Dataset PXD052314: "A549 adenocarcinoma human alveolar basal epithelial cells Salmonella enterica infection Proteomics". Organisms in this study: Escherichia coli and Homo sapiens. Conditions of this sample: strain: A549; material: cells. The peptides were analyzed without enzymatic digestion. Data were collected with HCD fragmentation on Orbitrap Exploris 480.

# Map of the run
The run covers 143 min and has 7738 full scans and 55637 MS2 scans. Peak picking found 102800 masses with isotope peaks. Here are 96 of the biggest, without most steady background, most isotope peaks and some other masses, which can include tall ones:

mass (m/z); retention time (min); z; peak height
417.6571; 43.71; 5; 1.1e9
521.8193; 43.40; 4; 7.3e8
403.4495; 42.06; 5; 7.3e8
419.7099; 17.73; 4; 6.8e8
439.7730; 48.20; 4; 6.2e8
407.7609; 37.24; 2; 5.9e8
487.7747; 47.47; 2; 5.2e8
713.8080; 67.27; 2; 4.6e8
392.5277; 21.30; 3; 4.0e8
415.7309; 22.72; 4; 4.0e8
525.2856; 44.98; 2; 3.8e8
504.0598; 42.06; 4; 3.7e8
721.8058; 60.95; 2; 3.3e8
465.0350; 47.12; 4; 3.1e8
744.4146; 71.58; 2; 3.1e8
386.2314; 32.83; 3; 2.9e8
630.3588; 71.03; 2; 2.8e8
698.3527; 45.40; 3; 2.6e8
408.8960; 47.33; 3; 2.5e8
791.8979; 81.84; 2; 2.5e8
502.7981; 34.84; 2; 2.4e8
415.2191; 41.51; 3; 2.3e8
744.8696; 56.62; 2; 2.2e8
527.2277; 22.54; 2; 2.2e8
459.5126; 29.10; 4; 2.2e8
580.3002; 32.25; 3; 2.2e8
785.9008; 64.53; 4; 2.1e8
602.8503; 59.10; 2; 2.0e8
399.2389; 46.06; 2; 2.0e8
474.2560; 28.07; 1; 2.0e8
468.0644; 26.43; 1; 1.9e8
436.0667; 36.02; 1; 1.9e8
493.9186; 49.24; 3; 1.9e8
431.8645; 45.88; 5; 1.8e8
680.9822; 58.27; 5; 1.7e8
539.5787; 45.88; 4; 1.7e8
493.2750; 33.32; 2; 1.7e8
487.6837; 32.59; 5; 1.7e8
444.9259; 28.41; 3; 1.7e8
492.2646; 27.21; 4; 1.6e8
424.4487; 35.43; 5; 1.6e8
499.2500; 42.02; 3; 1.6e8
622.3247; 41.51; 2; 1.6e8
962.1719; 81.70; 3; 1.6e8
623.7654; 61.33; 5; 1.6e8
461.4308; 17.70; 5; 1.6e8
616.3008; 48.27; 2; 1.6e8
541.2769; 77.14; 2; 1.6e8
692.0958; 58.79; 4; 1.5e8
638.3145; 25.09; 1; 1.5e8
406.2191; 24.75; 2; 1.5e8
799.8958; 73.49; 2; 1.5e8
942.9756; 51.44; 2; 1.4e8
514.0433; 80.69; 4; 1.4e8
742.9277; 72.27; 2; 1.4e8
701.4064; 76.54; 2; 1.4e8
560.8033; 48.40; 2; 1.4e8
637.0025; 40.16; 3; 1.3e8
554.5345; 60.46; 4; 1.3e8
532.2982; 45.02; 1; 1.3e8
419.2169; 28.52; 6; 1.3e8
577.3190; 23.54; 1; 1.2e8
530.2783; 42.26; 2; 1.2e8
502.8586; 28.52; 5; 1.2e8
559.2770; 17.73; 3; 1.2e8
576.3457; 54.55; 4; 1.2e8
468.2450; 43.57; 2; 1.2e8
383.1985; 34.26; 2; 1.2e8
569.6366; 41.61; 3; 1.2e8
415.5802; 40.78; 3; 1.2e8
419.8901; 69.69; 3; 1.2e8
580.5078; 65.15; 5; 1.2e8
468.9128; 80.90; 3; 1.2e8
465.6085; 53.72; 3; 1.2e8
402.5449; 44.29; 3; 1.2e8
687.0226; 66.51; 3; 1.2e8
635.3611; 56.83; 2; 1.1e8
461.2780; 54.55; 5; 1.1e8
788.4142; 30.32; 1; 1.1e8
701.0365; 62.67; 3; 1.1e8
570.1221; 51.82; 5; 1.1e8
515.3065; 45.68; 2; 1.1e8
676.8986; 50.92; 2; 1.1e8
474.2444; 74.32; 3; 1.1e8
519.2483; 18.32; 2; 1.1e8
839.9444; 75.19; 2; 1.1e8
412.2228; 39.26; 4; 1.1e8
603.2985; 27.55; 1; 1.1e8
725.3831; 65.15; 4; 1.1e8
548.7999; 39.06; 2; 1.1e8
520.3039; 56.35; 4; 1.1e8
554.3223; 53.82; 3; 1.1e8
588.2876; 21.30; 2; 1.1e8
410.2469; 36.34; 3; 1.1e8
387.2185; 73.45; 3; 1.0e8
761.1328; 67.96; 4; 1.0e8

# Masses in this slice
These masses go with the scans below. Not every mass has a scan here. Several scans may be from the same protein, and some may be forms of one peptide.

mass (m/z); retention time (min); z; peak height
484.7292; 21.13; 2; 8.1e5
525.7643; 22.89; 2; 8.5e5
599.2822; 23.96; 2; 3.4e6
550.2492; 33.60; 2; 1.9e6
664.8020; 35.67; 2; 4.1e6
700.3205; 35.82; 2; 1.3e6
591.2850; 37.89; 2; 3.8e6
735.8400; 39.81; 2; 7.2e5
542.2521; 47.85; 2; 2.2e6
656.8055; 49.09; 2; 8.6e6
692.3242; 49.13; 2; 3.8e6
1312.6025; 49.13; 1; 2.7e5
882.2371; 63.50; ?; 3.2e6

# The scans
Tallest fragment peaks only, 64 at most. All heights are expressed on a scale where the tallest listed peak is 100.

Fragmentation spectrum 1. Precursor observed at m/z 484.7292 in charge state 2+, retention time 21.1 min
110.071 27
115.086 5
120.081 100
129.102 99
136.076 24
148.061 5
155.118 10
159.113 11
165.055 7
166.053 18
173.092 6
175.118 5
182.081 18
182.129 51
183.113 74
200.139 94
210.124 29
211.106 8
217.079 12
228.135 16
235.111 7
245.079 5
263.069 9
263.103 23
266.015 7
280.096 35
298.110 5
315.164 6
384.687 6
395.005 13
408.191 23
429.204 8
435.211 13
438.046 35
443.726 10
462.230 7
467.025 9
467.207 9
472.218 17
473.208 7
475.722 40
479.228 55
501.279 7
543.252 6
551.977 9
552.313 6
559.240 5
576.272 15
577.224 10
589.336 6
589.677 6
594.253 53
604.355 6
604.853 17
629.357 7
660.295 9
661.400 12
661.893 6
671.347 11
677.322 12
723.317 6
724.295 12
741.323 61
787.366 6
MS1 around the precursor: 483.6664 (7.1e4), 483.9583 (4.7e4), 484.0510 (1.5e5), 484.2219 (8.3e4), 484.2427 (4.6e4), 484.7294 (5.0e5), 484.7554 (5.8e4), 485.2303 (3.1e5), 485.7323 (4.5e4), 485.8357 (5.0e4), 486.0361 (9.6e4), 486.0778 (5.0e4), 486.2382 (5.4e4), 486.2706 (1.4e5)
First choice: QVFDAKNM(+15.99)
How sure: secure
Protein: Tubulin beta chain (TUBB, P07437)
Identified fragments:
110.071 27 unknown
115.086 5 unknown
120.081 100 F immonium
129.102 99 unknown
136.076 24 unknown
148.061 5 unknown
155.118 10 unknown
159.113 11 unknown
165.055 7 unknown
166.053 18 y1
173.092 6 unknown
175.118 5 unknown
182.081 18 unknown
182.129 51 unknown
183.113 74 unknown
200.139 94 a2
210.124 29 b2-H2O
211.106 8 b2-NH3
217.079 12 unknown
228.135 16 b2
235.111 7 unknown
245.079 5 unknown
263.069 9 y2-NH3
263.103 23 internal-FD
266.015 7 unknown
280.096 35 y2
298.110 5 unknown
315.164 6 internal-DAK
384.687 6 unknown
395.005 13 unknown
408.191 23 y3
429.204 8 unknown
435.211 13 unknown
438.046 35 unknown
443.726 10 unknown
462.230 7 unknown
467.025 9 unknown
467.207 9 unknown
472.218 17 b4-H2O
473.208 7 unknown
475.722 40 prec-H2O++
479.228 55 y4
501.279 7 unknown
543.252 6 b5-H2O
551.977 9 unknown
552.313 6 unknown
559.240 5 unknown
576.272 15 unknown
577.224 10 y5-NH3
589.336 6 unknown
589.677 6 unknown
594.253 53 y5
604.355 6 unknown
604.853 17 unknown
629.357 7 unknown
660.295 9 unknown
661.400 12 unknown
661.893 6 unknown
671.347 11 b6-H2O
677.322 12 y6-CH4SO
723.317 6 y6-H2O
724.295 12 y6-NH3
741.323 61 y6
787.366 6 unknown

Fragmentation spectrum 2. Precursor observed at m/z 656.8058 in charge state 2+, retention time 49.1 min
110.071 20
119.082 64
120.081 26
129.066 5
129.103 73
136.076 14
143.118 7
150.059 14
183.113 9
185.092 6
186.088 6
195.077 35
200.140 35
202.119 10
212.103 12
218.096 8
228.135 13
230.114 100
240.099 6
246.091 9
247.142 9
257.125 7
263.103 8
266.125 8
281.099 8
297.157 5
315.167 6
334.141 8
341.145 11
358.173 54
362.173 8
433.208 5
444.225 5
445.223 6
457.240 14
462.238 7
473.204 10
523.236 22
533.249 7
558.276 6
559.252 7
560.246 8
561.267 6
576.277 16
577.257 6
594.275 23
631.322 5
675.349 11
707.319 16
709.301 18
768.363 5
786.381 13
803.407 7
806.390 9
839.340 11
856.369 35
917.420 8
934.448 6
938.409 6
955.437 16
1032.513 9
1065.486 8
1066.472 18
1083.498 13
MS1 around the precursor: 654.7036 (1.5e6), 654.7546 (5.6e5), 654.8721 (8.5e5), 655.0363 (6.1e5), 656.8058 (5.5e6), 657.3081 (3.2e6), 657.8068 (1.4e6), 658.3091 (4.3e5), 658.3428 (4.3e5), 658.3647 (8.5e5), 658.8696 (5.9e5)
First choice: TQQVFDAKNMM
How sure: secure
Protein: Tubulin beta chain (TUBB, P07437)
Identified fragments:
110.071 20 unknown
119.082 64 unknown
120.081 26 F immonium
129.066 5 unknown
129.103 73 unknown
136.076 14 unknown
143.118 7 unknown
150.059 14 y1
183.113 9 unknown
185.092 6 unknown
186.088 6 unknown
195.077 35 unknown
200.140 35 internal-AK
202.119 10 a2
212.103 12 b2-H2O
218.096 8 internal-NM-CO
228.135 13 internal-QV
230.114 100 b2
240.099 6 unknown
246.091 9 internal-NM
247.142 9 unknown
257.125 7 internal-QQ
263.103 8 internal-FD
266.125 8 unknown
281.099 8 y2
297.157 5 unknown
315.167 6 internal-DAK
334.141 8 internal-FDA
341.145 11 b3-NH3
358.173 54 b3
362.173 8 internal-VFD
433.208 5 internal-VFDA
444.225 5 unknown
445.223 6 internal-AKNM
457.240 14 b4
462.238 7 internal-FDAK
473.204 10 unknown
523.236 22 y4
533.249 7 y9-H2O++
558.276 6 unknown
559.252 7 unknown
560.246 8 unknown
561.267 6 unknown
576.277 16 unknown
577.257 6 unknown
594.275 23 y5
631.322 5 unknown
675.349 11 unknown
707.319 16 unknown
709.301 18 y6
768.363 5 unknown
786.381 13 unknown
803.407 7 unknown
806.390 9 unknown
839.340 11 y7-NH3
856.369 35 y7
917.420 8 unknown
934.448 6 unknown
938.409 6 y8-NH3
955.437 16 y8
1032.513 9 b9
1065.486 8 y9-H2O
1066.472 18 y9-NH3
1083.498 13 y9

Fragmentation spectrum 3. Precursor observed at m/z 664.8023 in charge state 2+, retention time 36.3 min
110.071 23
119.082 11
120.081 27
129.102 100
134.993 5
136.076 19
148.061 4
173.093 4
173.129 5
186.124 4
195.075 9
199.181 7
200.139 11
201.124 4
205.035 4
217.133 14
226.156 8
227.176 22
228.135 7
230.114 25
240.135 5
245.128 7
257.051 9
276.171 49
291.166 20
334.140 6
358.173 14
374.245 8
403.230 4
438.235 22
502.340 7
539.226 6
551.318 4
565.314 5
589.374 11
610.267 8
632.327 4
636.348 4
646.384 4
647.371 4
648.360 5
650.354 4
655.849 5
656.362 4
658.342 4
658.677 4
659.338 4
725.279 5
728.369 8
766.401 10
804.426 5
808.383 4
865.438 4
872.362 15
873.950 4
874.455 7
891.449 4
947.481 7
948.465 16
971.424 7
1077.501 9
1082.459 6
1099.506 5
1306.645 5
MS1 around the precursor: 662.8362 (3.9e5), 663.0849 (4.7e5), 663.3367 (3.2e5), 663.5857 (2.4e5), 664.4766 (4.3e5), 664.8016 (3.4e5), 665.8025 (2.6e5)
Against scan 2, this peptide measures about 15.99 Da heavier. Shared peaks include that scan's b2 and b3. Shifted by that mass: that scan's y4 to 539.226, y5 to 610.267, y7 to 872.362, y8 to 971.424, y9 to 1099.506.
First choice: TQQVFDAKNM(+15.99)M
How sure: probable
Protein: Tubulin beta chain (TUBB, P07437)
Identified fragments:
110.071 23 unknown
119.082 11 unknown
120.081 27 F immonium
129.102 100 unknown
134.993 5 unknown
136.076 19 unknown
148.061 4 unknown
173.093 4 unknown
173.129 5 unknown
186.124 4 unknown
195.075 9 unknown
199.181 7 unknown
200.139 11 unknown
201.124 4 unknown
205.035 4 unknown
217.133 14 unknown
226.156 8 unknown
227.176 22 unknown
228.135 7 unknown
230.114 25 b2
240.135 5 unknown
245.128 7 unknown
257.051 9 unknown
276.171 49 unknown
291.166 20 unknown
334.140 6 unknown
358.173 14 b3
374.245 8 unknown
403.230 4 unknown
438.235 22 unknown
502.340 7 unknown
539.226 6 y4
551.318 4 unknown
565.314 5 unknown
589.374 11 unknown
610.267 8 y5
632.327 4 unknown
636.348 4 unknown
646.384 4 unknown
647.371 4 unknown
648.360 5 unknown
650.354 4 unknown
655.849 5 unknown
656.362 4 unknown
658.342 4 unknown
658.677 4 unknown
659.338 4 unknown
725.279 5 unknown
728.369 8 unknown
766.401 10 unknown
804.426 5 unknown
808.383 4 unknown
865.438 4 unknown
872.362 15 y7
873.950 4 unknown
874.455 7 unknown
891.449 4 unknown
947.481 7 unknown
948.465 16 unknown
971.424 7 y8
1077.501 9 unknown
1082.459 6 y9-NH3
1099.506 5 y9
1306.645 5 unknown

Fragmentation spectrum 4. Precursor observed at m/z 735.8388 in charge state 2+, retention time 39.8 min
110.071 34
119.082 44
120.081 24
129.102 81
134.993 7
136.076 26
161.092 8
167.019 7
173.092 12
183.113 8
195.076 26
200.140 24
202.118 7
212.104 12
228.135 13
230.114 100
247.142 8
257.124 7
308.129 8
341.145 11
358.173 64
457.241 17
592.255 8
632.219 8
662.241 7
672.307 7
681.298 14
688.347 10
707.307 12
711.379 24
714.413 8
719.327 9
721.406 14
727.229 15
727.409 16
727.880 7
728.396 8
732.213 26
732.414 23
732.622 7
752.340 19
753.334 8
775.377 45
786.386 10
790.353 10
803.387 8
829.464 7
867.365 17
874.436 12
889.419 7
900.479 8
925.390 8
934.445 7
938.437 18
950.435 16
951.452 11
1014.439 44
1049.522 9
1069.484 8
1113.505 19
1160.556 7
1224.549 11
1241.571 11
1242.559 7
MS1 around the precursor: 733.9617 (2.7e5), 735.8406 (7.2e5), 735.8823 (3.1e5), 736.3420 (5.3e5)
Against scan 3, this peptide measures about 142.07 Da heavier. Shared peaks include scan 3's b2 and b3. Shifted by that mass: that scan's y4 to 681.298 (y6 here), y5 to 752.340 (y7 here), y7 to 1014.439 (y9 here), y8 to 1113.505 (y10 here), y9 to 1241.571 (y11 here).
First choice: TQQVFDAKNMM(+15.99)AA
How sure: favoured
Next best: TQQVFDAKNM(+15.99)MAA - outside chance
Protein: Tubulin beta chain (TUBB, P07437)
Identified fragments (best match):
110.071 34 unknown
119.082 44 unknown
120.081 24 F immonium
129.102 81 unknown
134.993 7 unknown
136.076 26 unknown
161.092 8 y2
167.019 7 unknown
173.092 12 unknown
183.113 8 unknown
195.076 26 unknown
200.140 24 unknown
202.118 7 a2
212.104 12 b2-H2O
228.135 13 unknown
230.114 100 b2
247.142 8 unknown
257.124 7 unknown
308.129 8 y3
341.145 11 b3-NH3
358.173 64 b3
457.241 17 b4
592.255 8 unknown
632.219 8 unknown
662.241 7 unknown
672.307 7 unknown
681.298 14 y6
688.347 10 y7-CH4SO
707.307 12 unknown
711.379 24 unknown
714.413 8 unknown
719.327 9 b6
721.406 14 unknown
727.229 15 unknown
727.409 16 unknown
727.880 7 unknown
728.396 8 unknown
732.213 26 unknown
732.414 23 unknown
732.622 7 unknown
752.340 19 y7
753.334 8 unknown
775.377 45 unknown
786.386 10 unknown
790.353 10 unknown
803.387 8 unknown
829.464 7 unknown
867.365 17 y8
874.436 12 unknown
889.419 7 unknown
900.479 8 unknown
925.390 8 unknown
934.445 7 unknown
938.437 18 unknown
950.435 16 y9-CH4SO
951.452 11 unknown
1014.439 44 y9
1049.522 9 unknown
1069.484 8 unknown
1113.505 19 y10
1160.556 7 unknown
1224.549 11 y11-NH3
1241.571 11 y11
1242.559 7 unknown

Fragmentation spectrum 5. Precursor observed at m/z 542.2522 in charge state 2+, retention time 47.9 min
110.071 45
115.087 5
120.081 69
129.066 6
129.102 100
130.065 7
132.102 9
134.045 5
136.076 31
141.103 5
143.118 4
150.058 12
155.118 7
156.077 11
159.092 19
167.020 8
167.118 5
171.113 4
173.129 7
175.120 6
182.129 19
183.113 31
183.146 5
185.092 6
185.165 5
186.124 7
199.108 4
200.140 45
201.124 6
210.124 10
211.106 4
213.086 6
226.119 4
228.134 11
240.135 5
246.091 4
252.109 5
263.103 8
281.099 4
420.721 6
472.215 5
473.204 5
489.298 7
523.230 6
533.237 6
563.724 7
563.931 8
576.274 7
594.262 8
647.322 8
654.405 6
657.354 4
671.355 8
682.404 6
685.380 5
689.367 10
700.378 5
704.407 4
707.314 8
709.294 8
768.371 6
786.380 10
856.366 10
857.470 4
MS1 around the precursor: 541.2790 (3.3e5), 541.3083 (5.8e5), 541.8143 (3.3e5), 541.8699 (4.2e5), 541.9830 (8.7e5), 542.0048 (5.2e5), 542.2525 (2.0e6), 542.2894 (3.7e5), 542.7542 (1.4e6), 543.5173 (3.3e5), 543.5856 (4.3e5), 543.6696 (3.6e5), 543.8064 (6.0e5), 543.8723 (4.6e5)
Compared with scan 2, the neutral mass is about 229.11 Da lighter. Shared peaks include that scan's y1, y2, y4, y5, y6 and y7. Shifted by that mass: that scan's b4 to 228.134 (b2 here).
First choice: QVFDAKNMM
How sure: secure
Protein: Tubulin beta chain (TUBB, P07437)
Identified fragments:
110.071 45 unknown
115.087 5 unknown
120.081 69 F immonium
129.066 6 unknown
129.102 100 unknown
130.065 7 unknown
132.102 9 unknown
134.045 5 unknown
136.076 31 unknown
141.103 5 unknown
143.118 4 unknown
150.058 12 y1
155.118 7 unknown
156.077 11 unknown
159.092 19 unknown
167.020 8 unknown
167.118 5 unknown
171.113 4 unknown
173.129 7 unknown
175.120 6 unknown
182.129 19 unknown
183.113 31 unknown
183.146 5 unknown
185.092 6 unknown
185.165 5 unknown
186.124 7 unknown
199.108 4 unknown
200.140 45 a2
201.124 6 unknown
210.124 10 b2-H2O
211.106 4 b2-NH3
213.086 6 unknown
226.119 4 unknown
228.134 11 b2
240.135 5 unknown
246.091 4 unknown
252.109 5 unknown
263.103 8 unknown
281.099 4 y2
420.721 6 unknown
472.215 5 b4-H2O
473.204 5 b4-NH3
489.298 7 unknown
523.230 6 y4
533.237 6 prec-H2O++
563.724 7 unknown
563.931 8 unknown
576.274 7 unknown
594.262 8 y5
647.322 8 unknown
654.405 6 unknown
657.354 4 unknown
671.355 8 b6-H2O
682.404 6 unknown
685.380 5 unknown
689.367 10 b6
700.378 5 unknown
704.407 4 unknown
707.314 8 unknown
709.294 8 y6
768.371 6 unknown
786.380 10 b7-NH3
856.366 10 y7
857.470 4 unknown

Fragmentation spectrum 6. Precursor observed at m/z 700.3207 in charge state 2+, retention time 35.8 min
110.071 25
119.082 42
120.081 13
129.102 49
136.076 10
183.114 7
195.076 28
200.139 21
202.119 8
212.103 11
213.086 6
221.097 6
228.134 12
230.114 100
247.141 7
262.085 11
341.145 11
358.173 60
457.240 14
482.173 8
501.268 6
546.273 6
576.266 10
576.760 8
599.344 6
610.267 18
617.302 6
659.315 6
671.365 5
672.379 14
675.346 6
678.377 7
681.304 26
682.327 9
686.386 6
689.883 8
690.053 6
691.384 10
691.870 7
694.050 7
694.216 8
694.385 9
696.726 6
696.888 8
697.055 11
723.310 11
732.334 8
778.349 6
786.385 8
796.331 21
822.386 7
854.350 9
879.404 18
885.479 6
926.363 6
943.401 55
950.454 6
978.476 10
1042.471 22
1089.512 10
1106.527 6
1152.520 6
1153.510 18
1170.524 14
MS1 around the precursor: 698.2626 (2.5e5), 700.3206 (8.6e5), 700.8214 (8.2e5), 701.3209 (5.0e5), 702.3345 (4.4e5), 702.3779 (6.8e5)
Against scan 3, the neutral mass is about 71.04 Da heavier. Recurring here: that scan's b2 and b3. Shifted by that mass: scan 3's y4 to 610.267 (y5 here), y5 to 681.304 (y6 here), y7 to 943.401 (y8 here), y8 to 1042.471 (y9 here), y9 to 1170.524 (y10 here).
First choice: TQQVFDAKNM(+15.99)MA
How sure: probable
Next best: TQQVFDAKNMM(+15.99)A - outside chance
Protein: Tubulin beta chain (TUBB, P07437)
Identified fragments (best match):
110.071 25 unknown
119.082 42 unknown
120.081 13 F immonium
129.102 49 unknown
136.076 10 unknown
183.114 7 unknown
195.076 28 unknown
200.139 21 internal-AK
202.119 8 a2
212.103 11 b2-H2O
213.086 6 b2-NH3
221.097 6 y2
228.134 12 internal-QV
230.114 100 b2
247.141 7 unknown
262.085 11 internal-NM(+15.99)
341.145 11 b3-NH3
358.173 60 b3
457.240 14 b4
482.173 8 y4
501.268 6 unknown
546.273 6 y5-CH4SO
576.266 10 unknown
576.760 8 y10-H2O++
599.344 6 unknown
610.267 18 y5
617.302 6 unknown
659.315 6 unknown
671.365 5 unknown
672.379 14 unknown
675.346 6 unknown
678.377 7 unknown
681.304 26 y6
682.327 9 unknown
686.386 6 unknown
689.883 8 unknown
690.053 6 unknown
691.384 10 unknown
691.870 7 unknown
694.050 7 unknown
694.216 8 unknown
694.385 9 unknown
696.726 6 unknown
696.888 8 unknown
697.055 11 unknown
723.310 11 unknown
732.334 8 y7-CH4SO
778.349 6 unknown
786.385 8 unknown
796.331 21 y7
822.386 7 unknown
854.350 9 unknown
879.404 18 y8-CH4SO
885.479 6 unknown
926.363 6 unknown
943.401 55 y8
950.454 6 unknown
978.476 10 y9-CH4SO
1042.471 22 y9
1089.512 10 unknown
1106.527 6 y10-CH4SO
1152.520 6 y10-H2O
1153.510 18 y10-NH3
1170.524 14 y10

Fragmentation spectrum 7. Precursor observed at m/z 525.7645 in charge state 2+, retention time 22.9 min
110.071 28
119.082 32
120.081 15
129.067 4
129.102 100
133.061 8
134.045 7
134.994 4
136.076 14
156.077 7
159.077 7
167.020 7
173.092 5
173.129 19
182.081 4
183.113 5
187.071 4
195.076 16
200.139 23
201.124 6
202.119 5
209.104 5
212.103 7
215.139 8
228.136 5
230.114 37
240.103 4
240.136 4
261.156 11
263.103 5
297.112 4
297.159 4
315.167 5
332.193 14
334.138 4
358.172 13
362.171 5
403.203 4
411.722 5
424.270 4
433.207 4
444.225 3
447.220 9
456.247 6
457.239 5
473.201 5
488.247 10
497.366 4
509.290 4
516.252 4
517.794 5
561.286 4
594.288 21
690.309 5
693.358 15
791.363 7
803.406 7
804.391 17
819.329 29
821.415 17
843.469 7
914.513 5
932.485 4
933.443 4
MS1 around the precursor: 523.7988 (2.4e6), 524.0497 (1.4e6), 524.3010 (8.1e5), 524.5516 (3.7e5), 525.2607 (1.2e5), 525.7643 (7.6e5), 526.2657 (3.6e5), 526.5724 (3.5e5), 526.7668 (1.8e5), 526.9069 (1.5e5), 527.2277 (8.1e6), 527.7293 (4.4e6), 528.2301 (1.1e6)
Against scan 2, the neutral mass is about 262.08 Da lighter. Shared peaks include that scan's b2, b3 and b4. Moved by the same mass: scan 2's y4 to 261.156 (y2 here), y5 to 332.193 (y3 here), y6 to 447.220 (y4 here), y7 to 594.288 (y5 here), y8 to 693.358 (y6 here).
First choice: TQQVFDAKN
How sure: secure
Protein: Tubulin beta chain (TUBB, P07437)
Identified fragments:
110.071 28 unknown
119.082 32 unknown
120.081 15 F immonium
129.067 4 unknown
129.102 100 unknown
133.061 8 y1
134.045 7 unknown
134.994 4 unknown
136.076 14 unknown
156.077 7 unknown
159.077 7 unknown
167.020 7 unknown
173.092 5 unknown
173.129 19 unknown
182.081 4 unknown
183.113 5 unknown
187.071 4 unknown
195.076 16 unknown
200.139 23 unknown
201.124 6 unknown
202.119 5 a2
209.104 5 unknown
212.103 7 b2-H2O
215.139 8 unknown
228.136 5 unknown
230.114 37 b2
240.103 4 unknown
240.136 4 unknown
261.156 11 y2
263.103 5 unknown
297.112 4 unknown
297.159 4 unknown
315.167 5 y3-NH3
332.193 14 y3
334.138 4 internal-FDA
358.172 13 b3
362.171 5 internal-VFD
403.203 4 unknown
411.722 5 unknown
424.270 4 unknown
433.207 4 internal-VFDA
444.225 3 unknown
447.220 9 y4
456.247 6 unknown
457.239 5 b4
473.201 5 unknown
488.247 10 unknown
497.366 4 unknown
509.290 4 unknown
516.252 4 unknown
517.794 5 unknown
561.286 4 unknown
594.288 21 y5
690.309 5 unknown
693.358 15 y6
791.363 7 unknown
803.406 7 y7-H2O
804.391 17 y7-NH3
819.329 29 unknown
821.415 17 y7
843.469 7 unknown
914.513 5 unknown
932.485 4 unknown
933.443 4 unknown

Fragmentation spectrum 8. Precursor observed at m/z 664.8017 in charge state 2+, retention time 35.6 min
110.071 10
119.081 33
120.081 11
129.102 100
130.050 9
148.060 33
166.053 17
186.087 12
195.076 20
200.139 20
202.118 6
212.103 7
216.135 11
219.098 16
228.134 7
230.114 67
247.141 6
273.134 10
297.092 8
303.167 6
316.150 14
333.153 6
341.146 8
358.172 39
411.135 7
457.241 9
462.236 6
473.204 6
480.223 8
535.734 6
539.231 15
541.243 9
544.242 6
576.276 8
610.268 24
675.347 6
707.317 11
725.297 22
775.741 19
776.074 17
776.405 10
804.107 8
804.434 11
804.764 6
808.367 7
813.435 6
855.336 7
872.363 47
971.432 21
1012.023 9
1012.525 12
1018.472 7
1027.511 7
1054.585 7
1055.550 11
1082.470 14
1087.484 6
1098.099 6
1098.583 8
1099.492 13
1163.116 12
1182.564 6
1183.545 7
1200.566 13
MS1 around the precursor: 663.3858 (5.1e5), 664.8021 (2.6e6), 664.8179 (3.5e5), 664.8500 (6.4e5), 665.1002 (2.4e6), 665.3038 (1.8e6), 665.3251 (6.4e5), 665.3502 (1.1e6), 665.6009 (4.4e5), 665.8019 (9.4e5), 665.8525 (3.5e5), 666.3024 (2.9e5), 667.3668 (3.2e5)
The same precursor as scan 3. A modification may sit on another residue here, which would move the fragments between the two sites. Recurring here: scan 3's b2, b3, y4, y5, y7, y8 and y9.
First choice: TQQVFDAKNMM(+15.99)
How sure: secure
Protein: Tubulin beta chain (TUBB, P07437)
Identified fragments:
110.071 10 unknown
119.081 33 unknown
120.081 11 F immonium
129.102 100 unknown
130.050 9 unknown
148.060 33 unknown
166.053 17 y1
186.087 12 unknown
195.076 20 unknown
200.139 20 unknown
202.118 6 a2
212.103 7 b2-H2O
216.135 11 unknown
219.098 16 unknown
228.134 7 unknown
230.114 67 b2
247.141 6 unknown
273.134 10 unknown
297.092 8 y2
303.167 6 unknown
316.150 14 unknown
333.153 6 unknown
341.146 8 b3-NH3
358.172 39 b3
411.135 7 y3
457.241 9 b4
462.236 6 internal-FDAK
473.204 6 unknown
480.223 8 unknown
535.734 6 unknown
539.231 15 y4
541.243 9 y9-H2O++
544.242 6 unknown
576.276 8 unknown
610.268 24 y5
675.347 6 unknown
707.317 11 unknown
725.297 22 y6
775.741 19 unknown
776.074 17 unknown
776.405 10 unknown
804.107 8 unknown
804.434 11 unknown
804.764 6 unknown
808.367 7 y7-CH4SO
813.435 6 unknown
855.336 7 y7-NH3
872.363 47 y7
971.432 21 y8
1012.023 9 unknown
1012.525 12 unknown
1018.472 7 unknown
1027.511 7 unknown
1054.585 7 unknown
1055.550 11 unknown
1082.470 14 y9-NH3
1087.484 6 unknown
1098.099 6 unknown
1098.583 8 unknown
1099.492 13 y9
1163.116 12 unknown
1182.564 6 unknown
1183.545 7 unknown
1200.566 13 unknown

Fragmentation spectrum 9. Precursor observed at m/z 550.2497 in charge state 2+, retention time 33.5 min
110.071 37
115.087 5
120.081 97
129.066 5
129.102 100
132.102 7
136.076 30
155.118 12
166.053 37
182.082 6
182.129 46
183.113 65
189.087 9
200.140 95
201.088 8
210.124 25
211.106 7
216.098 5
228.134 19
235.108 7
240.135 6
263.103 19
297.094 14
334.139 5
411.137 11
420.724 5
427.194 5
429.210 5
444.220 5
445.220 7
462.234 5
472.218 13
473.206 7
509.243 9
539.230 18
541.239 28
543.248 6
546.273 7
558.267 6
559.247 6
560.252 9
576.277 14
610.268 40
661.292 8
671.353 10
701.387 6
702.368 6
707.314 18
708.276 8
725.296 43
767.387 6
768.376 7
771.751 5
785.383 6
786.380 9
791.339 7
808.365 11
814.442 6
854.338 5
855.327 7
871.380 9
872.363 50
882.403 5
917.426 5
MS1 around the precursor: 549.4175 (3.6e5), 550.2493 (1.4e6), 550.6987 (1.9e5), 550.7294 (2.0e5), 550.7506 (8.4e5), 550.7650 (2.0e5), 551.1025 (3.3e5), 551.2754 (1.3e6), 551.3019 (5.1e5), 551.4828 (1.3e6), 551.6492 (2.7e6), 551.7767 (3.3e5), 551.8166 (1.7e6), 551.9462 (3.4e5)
Against scan 5, this peptide measures about 15.99 Da heavier. The peaks in common include that scan's b2. Moved by the same mass: that scan's y1 to 166.053, y2 to 297.094, y4 to 539.230, y5 to 610.268, y6 to 725.296.
First choice: QVFDAKNMM(+15.99)
How sure: secure
Protein: Tubulin beta chain (TUBB, P07437)
Identified fragments:
110.071 37 unknown
115.087 5 unknown
120.081 97 F immonium
129.066 5 unknown
129.102 100 unknown
132.102 7 unknown
136.076 30 unknown
155.118 12 unknown
166.053 37 y1
182.082 6 unknown
182.129 46 unknown
183.113 65 unknown
189.087 9 unknown
200.140 95 a2
201.088 8 unknown
210.124 25 b2-H2O
211.106 7 b2-NH3
216.098 5 unknown
228.134 19 b2
235.108 7 internal-FD-CO
240.135 6 unknown
263.103 19 internal-FD
297.094 14 y2
334.139 5 internal-FDA
411.137 11 y3
420.724 5 unknown
427.194 5 unknown
429.210 5 internal-DAKN
444.220 5 unknown
445.220 7 internal-AKNM
462.234 5 internal-FDAK
472.218 13 b4-H2O
473.206 7 b4-NH3
509.243 9 unknown
539.230 18 y4
541.239 28 prec-H2O++
543.248 6 unknown
546.273 7 y5-CH4SO
558.267 6 unknown
559.247 6 unknown
560.252 9 unknown
576.277 14 unknown
610.268 40 y5
661.292 8 unknown
671.353 10 b6-H2O
701.387 6 unknown
702.368 6 unknown
707.314 18 unknown
708.276 8 y6-NH3
725.296 43 y6
767.387 6 unknown
768.376 7 unknown
771.751 5 unknown
785.383 6 unknown
786.380 9 b7-NH3
791.339 7 unknown
808.365 11 y7-CH4SO
814.442 6 unknown
854.338 5 unknown
855.327 7 unknown
871.380 9 unknown
872.363 50 y7
882.403 5 unknown
917.426 5 b8-NH3

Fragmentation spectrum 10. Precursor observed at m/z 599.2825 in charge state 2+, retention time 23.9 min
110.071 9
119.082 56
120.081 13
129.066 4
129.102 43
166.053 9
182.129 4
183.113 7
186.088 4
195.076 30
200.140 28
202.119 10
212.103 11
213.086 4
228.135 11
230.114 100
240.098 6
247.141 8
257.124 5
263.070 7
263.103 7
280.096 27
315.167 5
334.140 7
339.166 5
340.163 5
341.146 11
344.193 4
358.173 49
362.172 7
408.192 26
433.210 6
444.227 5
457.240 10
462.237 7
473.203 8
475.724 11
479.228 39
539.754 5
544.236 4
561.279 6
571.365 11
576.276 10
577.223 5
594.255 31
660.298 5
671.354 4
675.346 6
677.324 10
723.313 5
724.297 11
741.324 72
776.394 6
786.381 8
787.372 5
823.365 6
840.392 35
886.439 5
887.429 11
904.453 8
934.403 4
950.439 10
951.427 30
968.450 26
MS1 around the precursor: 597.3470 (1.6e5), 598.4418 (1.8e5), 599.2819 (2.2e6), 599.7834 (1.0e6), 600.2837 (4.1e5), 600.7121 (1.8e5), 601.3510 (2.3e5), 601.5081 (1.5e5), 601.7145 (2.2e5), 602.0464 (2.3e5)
Compared with scan 8, the neutral mass is about 131.04 Da lighter. Recurring here: that scan's b2, b3, b4 and y1. Moved by the same mass: scan 8's y3 to 280.096 (y2 here), y4 to 408.192 (y3 here), y5 to 479.228 (y4 here), y6 to 594.255 (y5 here), y7 to 741.324 (y6 here).
First choice: TQQVFDAKNM(+15.99)
How sure: secure
Protein: Tubulin beta chain (TUBB, P07437)
Identified fragments:
110.071 9 unknown
119.082 56 unknown
120.081 13 F immonium
129.066 4 unknown
129.102 43 unknown
166.053 9 y1
182.129 4 unknown
183.113 7 unknown
186.088 4 unknown
195.076 30 unknown
200.140 28 internal-AK
202.119 10 a2
212.103 11 b2-H2O
213.086 4 b2-NH3
228.135 11 internal-QV
230.114 100 b2
240.098 6 unknown
247.141 8 unknown
257.124 5 internal-QQ
263.070 7 y2-NH3
263.103 7 internal-FD
280.096 27 y2
315.167 5 internal-DAK
334.140 7 internal-FDA
339.166 5 unknown
340.163 5 b3-H2O
341.146 11 b3-NH3
344.193 4 y3-CH4SO
358.173 49 b3
362.172 7 internal-VFD
408.192 26 y3
433.210 6 internal-VFDA
444.227 5 unknown
457.240 10 b4
462.237 7 internal-FDAK
473.203 8 unknown
475.724 11 y8-H2O++
479.228 39 y4
539.754 5 y9-H2O++
544.236 4 unknown
561.279 6 unknown
571.365 11 unknown
576.276 10 unknown
577.223 5 y5-NH3
594.255 31 y5
660.298 5 unknown
671.354 4 unknown
675.346 6 unknown
677.324 10 y6-CH4SO
723.313 5 y6-H2O
724.297 11 y6-NH3
741.324 72 y6
776.394 6 y7-CH4SO
786.381 8 unknown
787.372 5 unknown
823.365 6 y7-NH3
840.392 35 y7
886.439 5 unknown
887.429 11 unknown
904.453 8 y8-CH4SO
934.403 4 unknown
950.439 10 y8-H2O
951.427 30 y8-NH3
968.450 26 y8

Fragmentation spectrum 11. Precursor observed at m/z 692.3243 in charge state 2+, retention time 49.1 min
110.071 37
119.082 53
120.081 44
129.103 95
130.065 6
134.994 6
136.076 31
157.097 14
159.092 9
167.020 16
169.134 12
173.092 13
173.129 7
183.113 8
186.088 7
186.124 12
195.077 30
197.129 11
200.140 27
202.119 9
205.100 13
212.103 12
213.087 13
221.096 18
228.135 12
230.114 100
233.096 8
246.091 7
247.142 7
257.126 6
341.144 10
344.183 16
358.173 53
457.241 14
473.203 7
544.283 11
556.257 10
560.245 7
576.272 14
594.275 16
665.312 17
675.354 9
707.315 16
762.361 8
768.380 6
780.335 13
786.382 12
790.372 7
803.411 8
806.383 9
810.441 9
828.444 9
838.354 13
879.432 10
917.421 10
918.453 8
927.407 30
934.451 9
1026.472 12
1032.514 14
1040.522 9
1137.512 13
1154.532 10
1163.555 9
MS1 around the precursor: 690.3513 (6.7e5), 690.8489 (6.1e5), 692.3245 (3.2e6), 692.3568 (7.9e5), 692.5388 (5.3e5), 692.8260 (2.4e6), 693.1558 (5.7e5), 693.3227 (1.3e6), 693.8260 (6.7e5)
Compared with scan 6, this peptide measures about 15.99 Da lighter. Recurring here: that scan's b2, b3, b4 and y2. Shifted by that mass: scan 6's y5 to 594.275, y6 to 665.312, y7 to 780.335, y8 to 927.407, y9 to 1026.472.
First choice: TQQVFDAKNMMA
How sure: secure
Protein: Tubulin beta chain (TUBB, P07437)
Identified fragments:
110.071 37 unknown
119.082 53 unknown
120.081 44 F immonium
129.103 95 unknown
130.065 6 unknown
134.994 6 unknown
136.076 31 unknown
157.097 14 unknown
159.092 9 unknown
167.020 16 unknown
169.134 12 unknown
173.092 13 unknown
173.129 7 unknown
183.113 8 unknown
186.088 7 unknown
186.124 12 unknown
195.077 30 unknown
197.129 11 unknown
200.140 27 unknown
202.119 9 a2
205.100 13 unknown
212.103 12 b2-H2O
213.087 13 b2-NH3
221.096 18 y2
228.135 12 unknown
230.114 100 b2
233.096 8 unknown
246.091 7 unknown
247.142 7 unknown
257.126 6 unknown
341.144 10 b3-NH3
344.183 16 unknown
358.173 53 b3
457.241 14 b4
473.203 7 unknown
544.283 11 unknown
556.257 10 unknown
560.245 7 unknown
576.272 14 unknown
594.275 16 y5
665.312 17 y6
675.354 9 unknown
707.315 16 unknown
762.361 8 unknown
768.380 6 unknown
780.335 13 y7
786.382 12 unknown
790.372 7 b7
803.411 8 unknown
806.383 9 unknown
810.441 9 unknown
828.444 9 unknown
838.354 13 unknown
879.432 10 unknown
917.421 10 unknown
918.453 8 unknown
927.407 30 y8
934.451 9 unknown
1026.472 12 y9
1032.514 14 b9
1040.522 9 unknown
1137.512 13 y10-NH3
1154.532 10 y10
1163.555 9 b10

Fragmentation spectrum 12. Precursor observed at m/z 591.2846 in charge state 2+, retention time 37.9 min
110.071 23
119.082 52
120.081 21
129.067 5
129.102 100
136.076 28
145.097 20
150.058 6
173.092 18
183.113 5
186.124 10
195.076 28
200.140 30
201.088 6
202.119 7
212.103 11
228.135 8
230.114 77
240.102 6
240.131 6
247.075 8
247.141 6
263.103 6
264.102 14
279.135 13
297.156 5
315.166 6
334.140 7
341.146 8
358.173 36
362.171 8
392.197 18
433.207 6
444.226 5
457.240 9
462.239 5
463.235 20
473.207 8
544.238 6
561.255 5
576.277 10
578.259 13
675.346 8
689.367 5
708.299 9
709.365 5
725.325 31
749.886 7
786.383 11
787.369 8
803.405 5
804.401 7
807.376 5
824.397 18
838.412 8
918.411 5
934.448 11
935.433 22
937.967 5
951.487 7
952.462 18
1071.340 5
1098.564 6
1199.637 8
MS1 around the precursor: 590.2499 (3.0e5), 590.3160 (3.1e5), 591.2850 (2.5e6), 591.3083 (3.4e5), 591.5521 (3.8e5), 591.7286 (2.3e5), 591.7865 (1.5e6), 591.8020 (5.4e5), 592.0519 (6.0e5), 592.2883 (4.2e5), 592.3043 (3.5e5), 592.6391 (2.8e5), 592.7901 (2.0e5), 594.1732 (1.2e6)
Relative to scan 10, this peptide measures about 16.00 Da lighter. Shared peaks include that scan's b2, b3 and b4. Moved by the same mass: scan 10's y1 to 150.058, y2 to 264.102, y3 to 392.197, y4 to 463.235, y5 to 578.259.
First choice: TQQVFDAKNM
How sure: secure
Protein: Tubulin beta chain (TUBB, P07437)
Identified fragments:
110.071 23 unknown
119.082 52 unknown
120.081 21 F immonium
129.067 5 unknown
129.102 100 unknown
136.076 28 unknown
145.097 20 unknown
150.058 6 y1
173.092 18 unknown
183.113 5 unknown
186.124 10 unknown
195.076 28 unknown
200.140 30 unknown
201.088 6 unknown
202.119 7 a2
212.103 11 b2-H2O
228.135 8 unknown
230.114 77 b2
240.102 6 unknown
240.131 6 unknown
247.075 8 y2-NH3
247.141 6 unknown
263.103 6 unknown
264.102 14 y2
279.135 13 unknown
297.156 5 unknown
315.166 6 internal-DAK
334.140 7 internal-FDA
341.146 8 b3-NH3
358.173 36 b3
362.171 8 internal-VFD
392.197 18 y3
433.207 6 internal-VFDA
444.226 5 unknown
457.240 9 b4
462.239 5 unknown
463.235 20 y4
473.207 8 unknown
544.238 6 unknown
561.255 5 unknown
576.277 10 unknown
578.259 13 y5
675.346 8 unknown
689.367 5 unknown
708.299 9 y6-NH3
709.365 5 unknown
725.325 31 y6
749.886 7 unknown
786.383 11 unknown
787.369 8 unknown
803.405 5 unknown
804.401 7 unknown
807.376 5 y7-NH3
824.397 18 y7
838.412 8 unknown
918.411 5 unknown
934.448 11 y8-H2O
935.433 22 y8-NH3
937.967 5 unknown
951.487 7 unknown
952.462 18 y8
1071.340 5 unknown
1098.564 6 unknown
1199.637 8 unknown

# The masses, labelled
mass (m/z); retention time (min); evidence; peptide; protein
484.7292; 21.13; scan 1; QVFDAKNM(+15.99); TUBB
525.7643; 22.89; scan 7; TQQVFDAKN; TUBB
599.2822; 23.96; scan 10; TQQVFDAKNM(+15.99); TUBB
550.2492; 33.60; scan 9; QVFDAKNMM(+15.99); TUBB
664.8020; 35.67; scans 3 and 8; TQQVFDAKNMM(+15.99); TUBB
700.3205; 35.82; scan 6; TQQVFDAKNM(+15.99)MA (site uncertain); TUBB
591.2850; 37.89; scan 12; TQQVFDAKNM; TUBB
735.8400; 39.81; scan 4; TQQVFDAKNMM(+15.99)AA (site uncertain); TUBB
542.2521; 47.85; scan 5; QVFDAKNMM; TUBB
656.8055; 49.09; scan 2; TQQVFDAKNMM; TUBB
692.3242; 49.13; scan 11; TQQVFDAKNMMA; TUBB
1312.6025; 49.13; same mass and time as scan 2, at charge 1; TQQVFDAKNMM; TUBB
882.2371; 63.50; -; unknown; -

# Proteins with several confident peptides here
- Scans 1, 2, 3, 4, 5, 6, 7, 8, 9, 10, 11 and 12: 7 peptides of Tubulin beta chain (TUBB, P07437). These scans cover residues 290-302 of its 444 residues.